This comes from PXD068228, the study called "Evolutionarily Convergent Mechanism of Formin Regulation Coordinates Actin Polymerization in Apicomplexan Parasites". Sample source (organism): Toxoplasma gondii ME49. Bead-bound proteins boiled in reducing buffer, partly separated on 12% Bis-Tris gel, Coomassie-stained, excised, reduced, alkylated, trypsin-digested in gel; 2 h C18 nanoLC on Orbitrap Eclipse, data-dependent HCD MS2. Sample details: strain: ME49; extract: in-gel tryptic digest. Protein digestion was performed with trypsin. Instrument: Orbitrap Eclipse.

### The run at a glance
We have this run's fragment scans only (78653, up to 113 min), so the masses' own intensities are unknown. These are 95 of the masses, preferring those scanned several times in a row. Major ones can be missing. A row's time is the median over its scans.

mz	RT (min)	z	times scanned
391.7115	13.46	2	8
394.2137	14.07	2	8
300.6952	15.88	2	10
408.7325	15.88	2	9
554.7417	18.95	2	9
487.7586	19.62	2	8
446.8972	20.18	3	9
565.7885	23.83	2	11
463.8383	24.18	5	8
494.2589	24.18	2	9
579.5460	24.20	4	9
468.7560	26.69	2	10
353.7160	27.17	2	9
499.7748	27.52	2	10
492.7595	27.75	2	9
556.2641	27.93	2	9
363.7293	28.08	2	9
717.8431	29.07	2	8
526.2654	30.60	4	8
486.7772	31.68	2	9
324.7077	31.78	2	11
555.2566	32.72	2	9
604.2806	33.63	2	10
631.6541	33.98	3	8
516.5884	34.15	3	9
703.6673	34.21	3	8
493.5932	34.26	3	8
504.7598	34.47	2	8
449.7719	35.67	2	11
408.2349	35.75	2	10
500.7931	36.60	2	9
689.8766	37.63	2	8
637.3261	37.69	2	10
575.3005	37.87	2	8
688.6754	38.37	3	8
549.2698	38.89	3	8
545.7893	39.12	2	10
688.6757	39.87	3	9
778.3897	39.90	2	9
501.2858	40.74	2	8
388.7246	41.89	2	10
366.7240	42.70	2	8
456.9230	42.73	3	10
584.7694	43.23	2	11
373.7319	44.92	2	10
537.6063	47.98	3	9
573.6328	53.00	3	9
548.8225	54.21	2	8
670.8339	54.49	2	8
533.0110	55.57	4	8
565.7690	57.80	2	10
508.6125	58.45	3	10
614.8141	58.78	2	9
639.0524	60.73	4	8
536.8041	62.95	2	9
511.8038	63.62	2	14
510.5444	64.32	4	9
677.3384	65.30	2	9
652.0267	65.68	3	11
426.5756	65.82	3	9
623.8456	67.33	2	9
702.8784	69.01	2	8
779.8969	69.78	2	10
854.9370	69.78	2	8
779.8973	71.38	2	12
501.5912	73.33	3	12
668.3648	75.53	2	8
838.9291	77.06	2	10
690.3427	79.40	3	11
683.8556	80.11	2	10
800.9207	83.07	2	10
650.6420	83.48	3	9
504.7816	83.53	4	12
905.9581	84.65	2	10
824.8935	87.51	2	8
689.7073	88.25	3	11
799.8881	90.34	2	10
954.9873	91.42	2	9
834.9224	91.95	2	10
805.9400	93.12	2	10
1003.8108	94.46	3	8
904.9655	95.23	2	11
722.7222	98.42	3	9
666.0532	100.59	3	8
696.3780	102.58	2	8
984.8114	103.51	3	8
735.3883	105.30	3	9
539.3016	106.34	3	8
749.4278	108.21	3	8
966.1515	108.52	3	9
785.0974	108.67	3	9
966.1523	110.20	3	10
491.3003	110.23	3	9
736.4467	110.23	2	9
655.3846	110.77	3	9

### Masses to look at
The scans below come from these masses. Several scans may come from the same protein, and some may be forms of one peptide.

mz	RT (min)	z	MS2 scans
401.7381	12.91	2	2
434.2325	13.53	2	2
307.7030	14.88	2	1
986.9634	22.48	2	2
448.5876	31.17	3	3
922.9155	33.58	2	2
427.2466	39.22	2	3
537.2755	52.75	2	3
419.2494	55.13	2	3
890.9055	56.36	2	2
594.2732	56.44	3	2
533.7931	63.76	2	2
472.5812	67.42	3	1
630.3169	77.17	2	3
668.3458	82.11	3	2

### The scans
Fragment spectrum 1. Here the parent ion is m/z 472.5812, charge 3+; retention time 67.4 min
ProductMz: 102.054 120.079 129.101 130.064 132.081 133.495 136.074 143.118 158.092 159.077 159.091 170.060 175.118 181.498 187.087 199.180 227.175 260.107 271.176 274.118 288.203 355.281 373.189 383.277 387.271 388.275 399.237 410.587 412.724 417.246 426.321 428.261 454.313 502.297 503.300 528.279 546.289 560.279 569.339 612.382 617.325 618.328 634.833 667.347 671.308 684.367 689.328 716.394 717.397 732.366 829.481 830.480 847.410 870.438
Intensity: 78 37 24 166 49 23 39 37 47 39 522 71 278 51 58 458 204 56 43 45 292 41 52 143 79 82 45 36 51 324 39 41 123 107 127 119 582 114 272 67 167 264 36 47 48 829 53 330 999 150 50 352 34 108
Fragment matches:
y1 +R	175.12
y2 +L	288.20
y3 +E	417.25
y4 +E	546.29
y5 +W	732.37
b3 +RLL	383.28
b4 +A	454.31
b5 +D	569.34
b6 +D	684.37
b7 +W	870.44
y1-17	158.09
y2-17	271.18
y3-18	399.24
y4-18	528.28
a3	355.28
a4	426.32
E immonium	102.05
W immonium	159.09
Hits: {"RLLADDWEELR": 0.99}
Looks chimeric with: ILVDDLVR, charge 2, m/z 471.78; its peaks: b2 227.18, y3 387.27, y4 502.30, y5 617.33, y6 716.39, y7 829.48

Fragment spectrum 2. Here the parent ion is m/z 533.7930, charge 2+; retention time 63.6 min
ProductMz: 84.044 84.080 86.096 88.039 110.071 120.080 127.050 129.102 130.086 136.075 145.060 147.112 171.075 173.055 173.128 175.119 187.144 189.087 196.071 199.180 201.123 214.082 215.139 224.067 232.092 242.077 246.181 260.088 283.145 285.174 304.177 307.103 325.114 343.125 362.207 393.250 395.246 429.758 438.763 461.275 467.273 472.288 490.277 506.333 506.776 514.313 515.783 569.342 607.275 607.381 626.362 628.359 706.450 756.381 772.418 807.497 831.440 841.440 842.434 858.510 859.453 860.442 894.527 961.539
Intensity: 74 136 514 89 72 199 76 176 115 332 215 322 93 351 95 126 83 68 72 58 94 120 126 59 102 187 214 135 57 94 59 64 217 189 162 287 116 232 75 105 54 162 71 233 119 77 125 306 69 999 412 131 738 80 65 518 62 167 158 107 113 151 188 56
Fragment matches:
y1 +K	147.11
y2 +V	246.18
y3 +F	393.25
y4 +L	506.33
y5 +T	607.38
y6 +V	706.45
y7 +T	807.50
y8 +S	894.53
b2 +DG	173.06
b3 +S	260.09
y1-18	129.10
y1-17	130.09
y7-18^2	395.25
y8-18^2	438.76
y9-18^2	467.27
b3-18	242.08
b4-18	343.13
a1	88.04
a2	145.06
a3	232.09
int. ST-18	171.08
int. TV-28	173.13
int. TL-28	187.14
int. ST	189.09
int. TV	201.12
int. TL	215.14
int. TLF	362.21
int. VTLF	461.28
K-17 immonium	84.08
L/I immonium	86.10
F immonium	120.08
Hits: {"DGSTVTLFVK": 0.99}

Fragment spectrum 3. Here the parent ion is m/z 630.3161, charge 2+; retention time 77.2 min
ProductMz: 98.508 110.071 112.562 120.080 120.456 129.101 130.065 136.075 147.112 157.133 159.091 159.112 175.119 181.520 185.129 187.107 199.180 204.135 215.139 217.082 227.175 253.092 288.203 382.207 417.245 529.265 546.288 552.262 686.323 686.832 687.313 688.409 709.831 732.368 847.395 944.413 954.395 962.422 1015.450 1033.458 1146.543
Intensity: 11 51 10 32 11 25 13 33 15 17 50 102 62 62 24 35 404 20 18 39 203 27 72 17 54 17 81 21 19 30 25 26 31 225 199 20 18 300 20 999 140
Against scan 1, this peptide measures about 156.10 Da lighter. The peaks in common include that scan's y1, y2, y3, y4 and y5. Shifted by that mass: that scan's b3 to 227.18 (b2 here).
Fragment matches:
y1 +R	175.12
y2 +L	288.20
y3 +E	417.25
y4 +E	546.29
y5 +W	732.37
y6 +D	847.40
y7 +D	962.42
y8 +A	1033.46
y9 +L	1146.54
b2 +LL	227.18
y4-17	529.27
y7-18	944.41
y8-18	1015.45
a2	199.18
int. LA-28	157.13
int. LA	185.13
W immonium	159.09
Hits: {"LLADDWEELR": 0.99}

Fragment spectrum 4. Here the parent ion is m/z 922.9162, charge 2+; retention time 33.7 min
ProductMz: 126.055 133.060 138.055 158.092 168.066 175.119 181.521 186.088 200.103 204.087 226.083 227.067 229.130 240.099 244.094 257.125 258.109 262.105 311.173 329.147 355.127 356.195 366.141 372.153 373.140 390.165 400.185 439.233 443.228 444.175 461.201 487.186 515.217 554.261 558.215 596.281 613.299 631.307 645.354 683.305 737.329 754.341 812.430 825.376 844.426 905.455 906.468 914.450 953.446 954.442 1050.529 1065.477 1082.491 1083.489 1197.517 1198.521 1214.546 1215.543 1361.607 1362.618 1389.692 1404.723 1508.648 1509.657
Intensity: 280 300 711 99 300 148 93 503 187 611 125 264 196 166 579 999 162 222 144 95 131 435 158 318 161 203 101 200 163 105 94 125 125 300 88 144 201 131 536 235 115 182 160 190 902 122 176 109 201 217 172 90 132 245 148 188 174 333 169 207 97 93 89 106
Fragment matches:
y1 +N	133.06
y2 +E	262.11
y3 +Q	390.17
y4 +A	461.20
y11	1214.55
b2 +NA	186.09
b3 +A	257.13
b4 +V	356.20
b5 +S	443.23
b7 +ST	631.31
y2-18	244.09
y3-18	372.15
y3-17	373.14
y4-17	444.18
y5-17	515.22
y11-17	1197.52
b3-17	240.10
b7-18	613.30
a2	158.09
a3	229.13
int. PVN	311.17
int. AQE	329.15
int. EAAQ	400.19
int. PVNQ	439.23
int. PVNQD	554.26
int. PVNQDE	683.31
y11-17 13C	1198.52
Hits: {"NAAVSSTPVNQDEAAQEN": 0.99}

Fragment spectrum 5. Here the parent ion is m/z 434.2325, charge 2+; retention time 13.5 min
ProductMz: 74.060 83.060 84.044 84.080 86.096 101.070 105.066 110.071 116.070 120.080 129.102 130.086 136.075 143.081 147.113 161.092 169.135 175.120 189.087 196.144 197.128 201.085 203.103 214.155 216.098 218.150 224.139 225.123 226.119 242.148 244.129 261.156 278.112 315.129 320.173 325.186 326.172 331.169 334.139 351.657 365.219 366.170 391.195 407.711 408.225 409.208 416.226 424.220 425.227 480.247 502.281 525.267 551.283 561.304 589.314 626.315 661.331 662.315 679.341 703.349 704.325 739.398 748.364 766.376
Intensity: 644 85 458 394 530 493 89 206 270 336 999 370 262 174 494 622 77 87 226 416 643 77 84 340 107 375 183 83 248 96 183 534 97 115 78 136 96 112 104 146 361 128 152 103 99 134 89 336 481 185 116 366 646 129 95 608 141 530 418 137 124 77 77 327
Fragment matches:
y1 +K	147.11
y2 +N	261.16
y3 +Y	424.22
y4 +T	525.27
y5 +T	626.32
y6 +L	739.40
b2 +QL	242.15
y1-18	129.10
y1-17	130.09
y2-17	244.13
b2-18	224.14
b2-17	225.12
b3-18	325.19
b3-17	326.17
b6-17	704.33
a1	101.07
a2	214.16
p-18^2	425.23
T immonium	74.06
Q-17 immonium	84.04
K-17 immonium	84.08
L/I immonium	86.10
Y immonium	136.08
Hits: {"QLTTYNK": 0.99}

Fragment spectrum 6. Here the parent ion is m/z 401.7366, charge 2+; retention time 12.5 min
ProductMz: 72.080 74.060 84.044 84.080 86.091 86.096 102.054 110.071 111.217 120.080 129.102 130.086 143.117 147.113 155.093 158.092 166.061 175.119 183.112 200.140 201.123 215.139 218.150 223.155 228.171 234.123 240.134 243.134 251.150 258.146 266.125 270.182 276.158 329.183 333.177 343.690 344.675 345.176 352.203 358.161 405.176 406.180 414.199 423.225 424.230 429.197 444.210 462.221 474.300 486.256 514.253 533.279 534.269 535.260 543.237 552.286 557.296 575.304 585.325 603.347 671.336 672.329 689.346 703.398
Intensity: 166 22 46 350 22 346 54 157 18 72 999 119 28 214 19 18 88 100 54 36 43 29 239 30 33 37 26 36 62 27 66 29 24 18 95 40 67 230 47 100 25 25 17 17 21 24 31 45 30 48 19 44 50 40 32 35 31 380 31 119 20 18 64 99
Fragment matches:
y1 +K	147.11
y2 +A	218.15
y3 +D	333.18
y4 +E	462.22
y5 +L	575.30
y6 +K	703.40
y6^2	352.20
b2 +VK	228.17
b5 +LED	585.33
y1-18	129.10
y1-17	130.09
y2-18	200.14
y2-17	201.12
y4-18	444.21
y5-18	557.30
y6-17^2	343.69
int. LED	358.16
int. LEDA	429.20
int. KLED	486.26
V immonium	72.08
E-18 immonium	84.04
K-17 immonium	84.08
L/I immonium	86.10
E immonium	102.05
Hits: {"VKLEDAK": 0.99}

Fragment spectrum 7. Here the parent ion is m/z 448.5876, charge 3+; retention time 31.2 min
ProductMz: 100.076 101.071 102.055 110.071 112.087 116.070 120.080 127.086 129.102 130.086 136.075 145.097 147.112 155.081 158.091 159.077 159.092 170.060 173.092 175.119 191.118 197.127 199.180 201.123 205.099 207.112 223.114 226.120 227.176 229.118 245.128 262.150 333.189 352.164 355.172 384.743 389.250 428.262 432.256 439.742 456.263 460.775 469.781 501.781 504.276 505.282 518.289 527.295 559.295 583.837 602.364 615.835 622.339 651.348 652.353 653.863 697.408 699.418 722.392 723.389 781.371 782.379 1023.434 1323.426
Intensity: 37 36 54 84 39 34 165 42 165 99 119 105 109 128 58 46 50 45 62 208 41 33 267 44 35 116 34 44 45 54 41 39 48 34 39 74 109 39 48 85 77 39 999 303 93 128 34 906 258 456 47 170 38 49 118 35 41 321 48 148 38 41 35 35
Fragment matches:
y1 +R	175.12
y2 +S	262.15
y3 +A	333.19
y4 +V	432.26
y6 +GL	602.36
y7 +P	699.42
y8^2 +R	428.26
y9^2 +M[Oxidation]	501.78
y10^2 +D	559.30
y11^2 +I	615.84
b2 +II	227.18
y1-17	158.09
y2-17	245.13
y9-64^2	469.78
y10-64^2	527.30
y11-64^2	583.84
b7-17	782.38
a2	199.18
R-17 immonium	112.09
Hits: {"IIDM[Oxidation]RPGLVASR": 0.99}

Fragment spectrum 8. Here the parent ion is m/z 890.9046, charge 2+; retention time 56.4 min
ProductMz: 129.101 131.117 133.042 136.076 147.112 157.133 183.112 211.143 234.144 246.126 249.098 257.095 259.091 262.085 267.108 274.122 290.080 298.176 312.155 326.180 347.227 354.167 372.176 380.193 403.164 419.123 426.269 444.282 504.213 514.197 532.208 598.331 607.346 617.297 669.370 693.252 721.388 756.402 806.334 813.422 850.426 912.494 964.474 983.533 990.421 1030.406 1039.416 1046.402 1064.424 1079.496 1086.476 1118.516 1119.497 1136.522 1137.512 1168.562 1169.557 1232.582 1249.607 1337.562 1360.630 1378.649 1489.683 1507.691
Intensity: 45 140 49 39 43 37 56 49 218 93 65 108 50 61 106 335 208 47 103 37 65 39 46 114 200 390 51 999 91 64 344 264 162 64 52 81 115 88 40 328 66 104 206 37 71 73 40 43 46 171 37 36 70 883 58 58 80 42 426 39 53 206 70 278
Fragment matches:
y1 +K	147.11
y2 +S	234.14
y3 +L	347.23
y4 +P	444.28
y5 +Y	607.35
y6 +N	721.39
y7 +E	850.43
y8 +N	964.47
y9 +D	1079.50
y10 +G	1136.52
y11 +L	1249.61
y12 +E	1378.65
y13 +E	1507.69
b2 +IC[Carbamidomethyl]	274.12
b3 +E	403.16
b4 +E	532.21
y1-18	129.10
y4-18	426.27
y10-18	1118.52
y10-17	1119.50
y11-17	1232.58
y12-18	1360.63
y13-18	1489.68
b4-18	514.20
a2	246.13
a4	504.21
int. PL	211.14
int. EE	259.09
int. C[Carbamidomethyl]E-28	262.09
int. C[Carbamidomethyl]E	290.08
int. PLS	298.18
int. EEL-18	354.17
int. EEL	372.18
int. C[Carbamidomethyl]EE	419.12
C(cam) immonium	133.04
Y immonium	136.08
Hits: {"IC[Carbamidomethyl]EELGDNENYPLSK": 0.99}

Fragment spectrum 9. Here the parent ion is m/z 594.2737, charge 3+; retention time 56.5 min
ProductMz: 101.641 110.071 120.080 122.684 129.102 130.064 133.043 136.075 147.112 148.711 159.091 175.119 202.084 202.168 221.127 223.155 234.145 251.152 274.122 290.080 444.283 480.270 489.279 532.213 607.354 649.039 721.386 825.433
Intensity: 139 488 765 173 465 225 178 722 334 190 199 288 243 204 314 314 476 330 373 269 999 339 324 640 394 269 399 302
The same neutral mass as scan 8, at another charge and at about the same time. The peaks in common include scan 8's b2, b4, y1, y2, y4, y5 and y6.
Fragment matches:
y1 +K	147.11
y2 +S	234.15
y4 +PL	444.28
y5 +Y	607.35
y6 +N	721.39
b2 +IC[Carbamidomethyl]	274.12
b4 +EE	532.21
y1-18	129.10
int. C[Carbamidomethyl]E	290.08
C(cam) immonium	133.04
Y immonium	136.08
Hits: {"IC[Carbamidomethyl]EELGDNENYPLSK": 0.99}

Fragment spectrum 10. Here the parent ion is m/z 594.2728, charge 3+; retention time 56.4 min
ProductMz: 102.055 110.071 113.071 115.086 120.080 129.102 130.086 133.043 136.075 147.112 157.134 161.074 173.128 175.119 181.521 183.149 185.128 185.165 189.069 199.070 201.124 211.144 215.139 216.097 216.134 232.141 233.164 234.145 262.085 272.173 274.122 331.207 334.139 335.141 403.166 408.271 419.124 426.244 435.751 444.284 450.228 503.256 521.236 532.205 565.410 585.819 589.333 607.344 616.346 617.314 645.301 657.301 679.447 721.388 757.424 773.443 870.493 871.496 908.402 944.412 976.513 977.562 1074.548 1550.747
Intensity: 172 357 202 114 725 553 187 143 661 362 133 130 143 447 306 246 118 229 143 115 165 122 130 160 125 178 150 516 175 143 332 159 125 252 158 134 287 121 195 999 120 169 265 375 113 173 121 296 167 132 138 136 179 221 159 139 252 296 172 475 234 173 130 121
The same neutral mass as scan 8, in a different charge state and at about the same time. Recurring here: that scan's b2, b3, b4, y1, y2, y4, y5 and y6.
Fragment matches:
y1 +K	147.11
y2 +S	234.15
y4 +PL	444.28
y5 +Y	607.34
y6 +N	721.39
b2 +IC[Carbamidomethyl]	274.12
b3 +E	403.17
b4 +E	532.21
b5 +L	645.30
y1-18	129.10
y1-17	130.09
y2-18	216.13
y5-18	589.33
int. C[Carbamidomethyl]EE	419.12
E immonium	102.06
C(cam) immonium	133.04
Y immonium	136.08
Hits: {"IC[Carbamidomethyl]EELGDNENYPLSK": 0.99}

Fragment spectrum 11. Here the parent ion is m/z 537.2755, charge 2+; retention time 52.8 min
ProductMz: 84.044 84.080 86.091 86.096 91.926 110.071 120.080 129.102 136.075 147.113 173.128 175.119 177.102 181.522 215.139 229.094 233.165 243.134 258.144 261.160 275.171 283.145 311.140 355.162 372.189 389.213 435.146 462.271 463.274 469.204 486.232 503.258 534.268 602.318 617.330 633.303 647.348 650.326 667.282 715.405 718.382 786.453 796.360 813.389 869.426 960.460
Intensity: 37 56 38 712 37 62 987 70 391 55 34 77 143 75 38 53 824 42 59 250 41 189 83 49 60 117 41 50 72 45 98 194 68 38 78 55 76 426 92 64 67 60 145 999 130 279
Fragment matches:
y1 +K	147.11
y2 +Q	275.17
y3 +N	389.21
y4 +N	503.26
y5 +F	650.33
y6 +Y	813.39
y7 +F	960.46
b2 +LF	261.16
y1-18	129.10
y2-17	258.14
y3-17	372.19
y4-17	486.23
y5-17	633.30
y6-17	796.36
a2	233.17
int. NN	229.09
int. FY-28	283.15
int. FY	311.14
Q-17 immonium	84.04
K-17 immonium	84.08
L/I immonium	86.10
F immonium	120.08
Y immonium	136.08
Hits: {"LFYFNNQK": 0.99}

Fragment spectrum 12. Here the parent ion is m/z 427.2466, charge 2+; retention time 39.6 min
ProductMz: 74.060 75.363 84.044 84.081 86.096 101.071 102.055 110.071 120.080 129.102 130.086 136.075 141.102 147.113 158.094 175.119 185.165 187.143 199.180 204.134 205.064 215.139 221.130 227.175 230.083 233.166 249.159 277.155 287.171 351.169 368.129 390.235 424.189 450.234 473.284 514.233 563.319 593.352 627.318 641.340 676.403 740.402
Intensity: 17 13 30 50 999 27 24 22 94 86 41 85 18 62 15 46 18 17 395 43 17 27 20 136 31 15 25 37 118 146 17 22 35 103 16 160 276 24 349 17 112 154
Fragment matches:
y1 +K	147.11
y2 +G	204.13
y3 +M[Oxidation]	351.17
y4 +Y	514.23
y5 +L	627.32
y6 +L	740.40
b2 +IL	227.18
y1-18	129.10
y1-17	130.09
y3-64	287.17
y4-64	450.23
y5-64	563.32
y6-64	676.40
a2	199.18
int. M[Oxidation]G	205.06
int. LY-28	249.16
int. LY	277.16
int. YM[Oxidation]G	368.13
int. LYM[Oxidation]	424.19
K-17 immonium	84.08
L/I immonium	86.10
Y immonium	136.08
Hits: {"ILLYM[Oxidation]GK": 0.99}

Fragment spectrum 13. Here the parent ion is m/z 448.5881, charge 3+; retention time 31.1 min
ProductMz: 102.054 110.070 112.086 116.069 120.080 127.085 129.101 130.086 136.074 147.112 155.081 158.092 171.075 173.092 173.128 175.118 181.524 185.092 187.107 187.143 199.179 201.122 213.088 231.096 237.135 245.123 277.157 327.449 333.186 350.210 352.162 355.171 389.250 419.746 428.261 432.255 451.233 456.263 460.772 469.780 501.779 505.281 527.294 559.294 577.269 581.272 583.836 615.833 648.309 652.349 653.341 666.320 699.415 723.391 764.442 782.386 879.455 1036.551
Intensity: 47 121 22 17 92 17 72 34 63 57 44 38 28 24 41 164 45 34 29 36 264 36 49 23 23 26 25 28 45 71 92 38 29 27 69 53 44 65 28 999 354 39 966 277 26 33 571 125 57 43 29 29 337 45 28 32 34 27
The same precursor as scan 7 and at about the same time. Shared peaks include that scan's y1, y3, y4, y7, y8^2, y9^2, y10^2 and y11^2.
Fragment matches:
y1 +R	175.12
y3 +AS	333.19
y4 +V	432.26
y7 +PGL	699.42
y7^2	350.21
y8^2 +R	428.26
y9^2 +M[Oxidation]	501.78
y10^2 +D	559.29
y11^2 +I	615.83
y1-17	158.09
y2-17	245.12
y8-17^2	419.75
y9-64^2	469.78
y10-64^2	527.29
y11-64^2	583.84
b7-17	782.39
a2	199.18
R-17 immonium	112.09
Hits: {"IIDM[Oxidation]RPGLVASR": 0.99}

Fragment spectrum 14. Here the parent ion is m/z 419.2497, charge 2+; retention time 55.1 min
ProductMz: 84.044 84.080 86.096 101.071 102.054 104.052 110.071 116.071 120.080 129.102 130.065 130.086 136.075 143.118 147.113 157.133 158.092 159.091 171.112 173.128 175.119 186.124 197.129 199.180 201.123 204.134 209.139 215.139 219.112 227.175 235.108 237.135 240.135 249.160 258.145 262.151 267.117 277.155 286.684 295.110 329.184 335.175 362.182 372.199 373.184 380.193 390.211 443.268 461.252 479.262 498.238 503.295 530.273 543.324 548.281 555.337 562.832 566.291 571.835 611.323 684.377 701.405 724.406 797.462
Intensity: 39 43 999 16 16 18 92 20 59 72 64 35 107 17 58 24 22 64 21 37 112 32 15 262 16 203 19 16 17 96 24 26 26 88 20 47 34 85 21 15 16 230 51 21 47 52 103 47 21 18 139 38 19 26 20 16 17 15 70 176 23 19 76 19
Relative to scan 12, the neutral mass is about 15.99 Da lighter. Recurring here: that scan's b2, y1 and y2. Moved by the same mass: scan 12's y3 to 335.18, y4 to 498.24, y5 to 611.32, y6 to 724.41.
Fragment matches:
y1 +K	147.11
y2 +G	204.13
y3 +M	335.18
y4 +Y	498.24
y5 +L	611.32
y6 +L	724.41
b2 +IL	227.18
y1-18	129.10
y1-17	130.09
y2-18	186.12
a2	199.18
int. LY-28	249.16
int. YM-28	267.12
int. LY	277.16
int. YM	295.11
K-17 immonium	84.08
L/I immonium	86.10
M immonium	104.05
Y immonium	136.08
Hits: {"ILLYMGK": 0.99}

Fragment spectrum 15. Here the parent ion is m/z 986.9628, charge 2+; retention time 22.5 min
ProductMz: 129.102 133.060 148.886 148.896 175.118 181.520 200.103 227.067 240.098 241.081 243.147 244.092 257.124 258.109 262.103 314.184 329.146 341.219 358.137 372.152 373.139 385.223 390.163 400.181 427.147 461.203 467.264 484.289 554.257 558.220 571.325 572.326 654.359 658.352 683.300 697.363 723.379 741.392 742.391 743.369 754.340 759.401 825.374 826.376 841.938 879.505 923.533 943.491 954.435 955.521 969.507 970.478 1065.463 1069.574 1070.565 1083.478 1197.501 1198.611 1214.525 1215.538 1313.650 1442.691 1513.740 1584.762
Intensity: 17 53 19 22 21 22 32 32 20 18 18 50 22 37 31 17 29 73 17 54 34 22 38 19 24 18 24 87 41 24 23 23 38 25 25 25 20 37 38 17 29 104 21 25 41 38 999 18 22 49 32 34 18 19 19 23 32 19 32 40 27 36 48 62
Compared with scan 4, the neutral mass is about 128.09 Da heavier. The peaks in common include scan 4's y1, y2, y3, y4 and y11. Moved by the same mass: that scan's b2 to 314.18 (b3 here), b3 to 385.22 (b4 here), b4 to 484.29 (b5 here), b5 to 571.33 (b6 here), b7 to 759.40 (b8 here).
Fragment matches:
y1 +N	133.06
y2 +E	262.10
y3 +Q	390.16
y4 +A	461.20
y11	1214.53
b2 +KN	243.15
b3 +A	314.18
b4 +A	385.22
b5 +V	484.29
b6 +S	571.33
b7 +S	658.35
b8 +T	759.40
b10 +PV	955.52
b11 +N	1069.57
y2-18	244.09
y3-18	372.15
y3-17	373.14
y11-17	1197.50
b5-17	467.26
b8-18	741.39
int. NAA	257.12
int. AQE	329.15
int. NQD	358.14
int. EAAQ	400.18
int. PVNQD	554.26
int. PVNQDE	683.30
y11 13C	1215.54
Hits: {"KNAAVSSTPVNQDEAAQEN": 0.99}

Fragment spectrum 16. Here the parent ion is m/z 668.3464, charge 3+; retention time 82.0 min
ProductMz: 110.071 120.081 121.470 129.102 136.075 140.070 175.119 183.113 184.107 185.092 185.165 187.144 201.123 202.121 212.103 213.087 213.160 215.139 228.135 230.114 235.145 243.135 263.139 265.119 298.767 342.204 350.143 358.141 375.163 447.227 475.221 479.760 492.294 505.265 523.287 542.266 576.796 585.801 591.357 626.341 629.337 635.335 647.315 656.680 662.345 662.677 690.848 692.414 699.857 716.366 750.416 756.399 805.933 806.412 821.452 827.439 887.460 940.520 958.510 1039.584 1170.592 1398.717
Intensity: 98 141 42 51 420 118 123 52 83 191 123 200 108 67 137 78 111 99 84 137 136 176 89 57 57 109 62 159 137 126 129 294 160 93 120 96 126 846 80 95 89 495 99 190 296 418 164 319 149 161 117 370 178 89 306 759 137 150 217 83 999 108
Fragment matches:
y1 +R	175.12
y4 +GFL	492.29
y5 +V	591.36
y6 +T	692.41
y7 +E	821.45
y8 +H	958.51
y8^2	479.76
y10 +PD	1170.59
y10^2	585.80
y11^2 +V	635.34
y12 +E	1398.72
y12^2	699.86
y13^2 +L	756.40
y14^2 +V	805.93
y15^2 +Y	887.46
b2 +QT	230.11
y10-18^2	576.80
y12-18^2	690.85
b2-18	212.10
b2-17	213.09
b3-18	375.16
b4-17	475.22
b6-18	716.37
b11-18^2	647.32
a2	202.12
p-18^3	662.35
p-17^3	662.68
int. TV-18	183.11
int. VL-28	185.17
int. TV	201.12
int. VL	213.16
int. LE-28	215.14
int. YV-28	235.15
int. LE	243.14
int. YV	263.14
int. TY	265.12
int. VLE	342.20
int. YVLE	505.27
H immonium	110.07
F immonium	120.08
Y immonium	136.08
Hits: {"QTYVLEVPDHETVGFLR": 0.99}

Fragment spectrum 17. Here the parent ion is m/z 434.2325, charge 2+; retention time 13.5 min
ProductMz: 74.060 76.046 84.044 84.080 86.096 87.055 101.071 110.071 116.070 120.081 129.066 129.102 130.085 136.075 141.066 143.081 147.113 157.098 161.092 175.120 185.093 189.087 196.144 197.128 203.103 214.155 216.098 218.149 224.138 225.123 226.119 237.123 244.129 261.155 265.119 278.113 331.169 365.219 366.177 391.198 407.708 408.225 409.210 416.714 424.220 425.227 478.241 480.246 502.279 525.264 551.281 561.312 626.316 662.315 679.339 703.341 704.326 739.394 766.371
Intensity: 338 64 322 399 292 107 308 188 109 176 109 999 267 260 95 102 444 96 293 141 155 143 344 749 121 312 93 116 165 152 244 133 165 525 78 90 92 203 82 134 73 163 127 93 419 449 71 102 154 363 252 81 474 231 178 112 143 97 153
Same precursor as scan 5 and at about the same time. Recurring here: that scan's y1, y2, y3, y4, y5 and y6.
Fragment matches:
y1 +K	147.11
y2 +N	261.16
y3 +Y	424.22
y4 +T	525.26
y5 +T	626.32
y6 +L	739.39
y1-18	129.10
y1-17	130.09
y2-17	244.13
b2-18	224.14
b2-17	225.12
b6-18	703.34
b6-17	704.33
a1	101.07
a2	214.16
p-18^2	425.23
T immonium	74.06
Q-17 immonium	84.04
K-17 immonium	84.08
L/I immonium	86.10
N immonium	87.06
Y immonium	136.08
Hits: {"QLTTYNK": 0.99}

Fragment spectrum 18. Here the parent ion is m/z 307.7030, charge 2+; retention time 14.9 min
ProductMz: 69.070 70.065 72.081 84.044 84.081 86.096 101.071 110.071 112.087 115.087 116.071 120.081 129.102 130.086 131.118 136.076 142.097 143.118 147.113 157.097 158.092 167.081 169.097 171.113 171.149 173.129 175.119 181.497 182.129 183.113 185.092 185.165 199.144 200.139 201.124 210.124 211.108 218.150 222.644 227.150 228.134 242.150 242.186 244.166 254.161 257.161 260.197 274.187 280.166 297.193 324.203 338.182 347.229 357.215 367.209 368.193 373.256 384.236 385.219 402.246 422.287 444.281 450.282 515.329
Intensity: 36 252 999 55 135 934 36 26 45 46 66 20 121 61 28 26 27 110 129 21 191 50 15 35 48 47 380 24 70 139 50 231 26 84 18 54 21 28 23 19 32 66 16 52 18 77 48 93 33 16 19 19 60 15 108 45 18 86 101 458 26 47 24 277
Fragment matches: -
Hits: no peptide assigned

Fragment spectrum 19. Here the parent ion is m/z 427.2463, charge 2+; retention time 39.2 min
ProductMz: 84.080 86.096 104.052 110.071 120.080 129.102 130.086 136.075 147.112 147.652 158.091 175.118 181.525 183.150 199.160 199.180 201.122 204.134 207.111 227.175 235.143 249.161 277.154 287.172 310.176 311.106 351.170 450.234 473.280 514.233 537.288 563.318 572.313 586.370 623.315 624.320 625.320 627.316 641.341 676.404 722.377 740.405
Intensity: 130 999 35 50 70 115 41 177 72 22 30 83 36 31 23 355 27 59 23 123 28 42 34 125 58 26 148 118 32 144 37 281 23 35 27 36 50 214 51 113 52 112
Same precursor as scan 12 and at about the same time. Recurring here: scan 12's b2, y1, y2, y3, y4, y5 and y6.
Fragment matches:
y1 +K	147.11
y2 +G	204.13
y3 +M[Oxidation]	351.17
y4 +Y	514.23
y5 +L	627.32
y6 +L	740.41
b2 +IL	227.18
y1-18	129.10
y1-17	130.09
y3-64	287.17
y4-64	450.23
y5-64	563.32
y6-64	676.40
a2	199.18
int. LY-28	249.16
int. LY	277.15
int. YM[Oxidation]	311.11
K-17 immonium	84.08
L/I immonium	86.10
M immonium	104.05
Y immonium	136.08
Hits: {"ILLYM[Oxidation]GK": 0.99}

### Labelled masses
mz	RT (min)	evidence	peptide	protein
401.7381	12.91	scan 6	VKLEDAK	Ubiquitin, putative (A0A125YL83)
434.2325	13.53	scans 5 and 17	QLTTYNK	Ubiquitin, putative (A0A125YL83)
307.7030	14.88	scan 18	no label	-
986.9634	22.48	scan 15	KNAAVSSTPVNQDEAAQEN	Ubiquitin, putative (A0A125YL83)
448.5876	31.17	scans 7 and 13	IIDM[Oxidation]RPGLVASR	Ubiquitin, putative (A0A125YL83)
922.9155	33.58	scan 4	NAAVSSTPVNQDEAAQEN	Ubiquitin, putative (A0A125YL83)
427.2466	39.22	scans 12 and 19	ILLYM[Oxidation]GK	Ubiquitin, putative (A0A125YL83)
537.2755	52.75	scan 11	LFYFNNQK	Ubiquitin, putative (A0A125YL83)
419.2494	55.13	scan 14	ILLYMGK	Ubiquitin, putative (A0A125YL83)
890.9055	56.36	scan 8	IC[Carbamidomethyl]EELGDNENYPLSK	Ubiquitin, putative (A0A125YL83)
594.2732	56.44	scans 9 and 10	IC[Carbamidomethyl]EELGDNENYPLSK	Ubiquitin, putative (A0A125YL83)
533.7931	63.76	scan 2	DGSTVTLFVK	Ubiquitin, putative (A0A125YL83)
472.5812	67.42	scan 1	RLLADDWEELR	Ubiquitin, putative (A0A125YL83)
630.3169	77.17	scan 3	LLADDWEELR	Ubiquitin, putative (A0A125YL83)
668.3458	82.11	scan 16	QTYVLEVPDHETVGFLR	Ubiquitin, putative (A0A125YL83)

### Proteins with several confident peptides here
- Scans 1, 2, 3, 4, 5, 6, 7, 8, 9, 10, 11, 12, 13, 14, 15, 16, 17 and 19: 12 peptides of Ubiquitin, putative (TGME49_248460, A0A125YL83). These scans cover residues 40-72, 115-131, 134-148, 156-166, 172-189 and 198-216 of its 216 residues.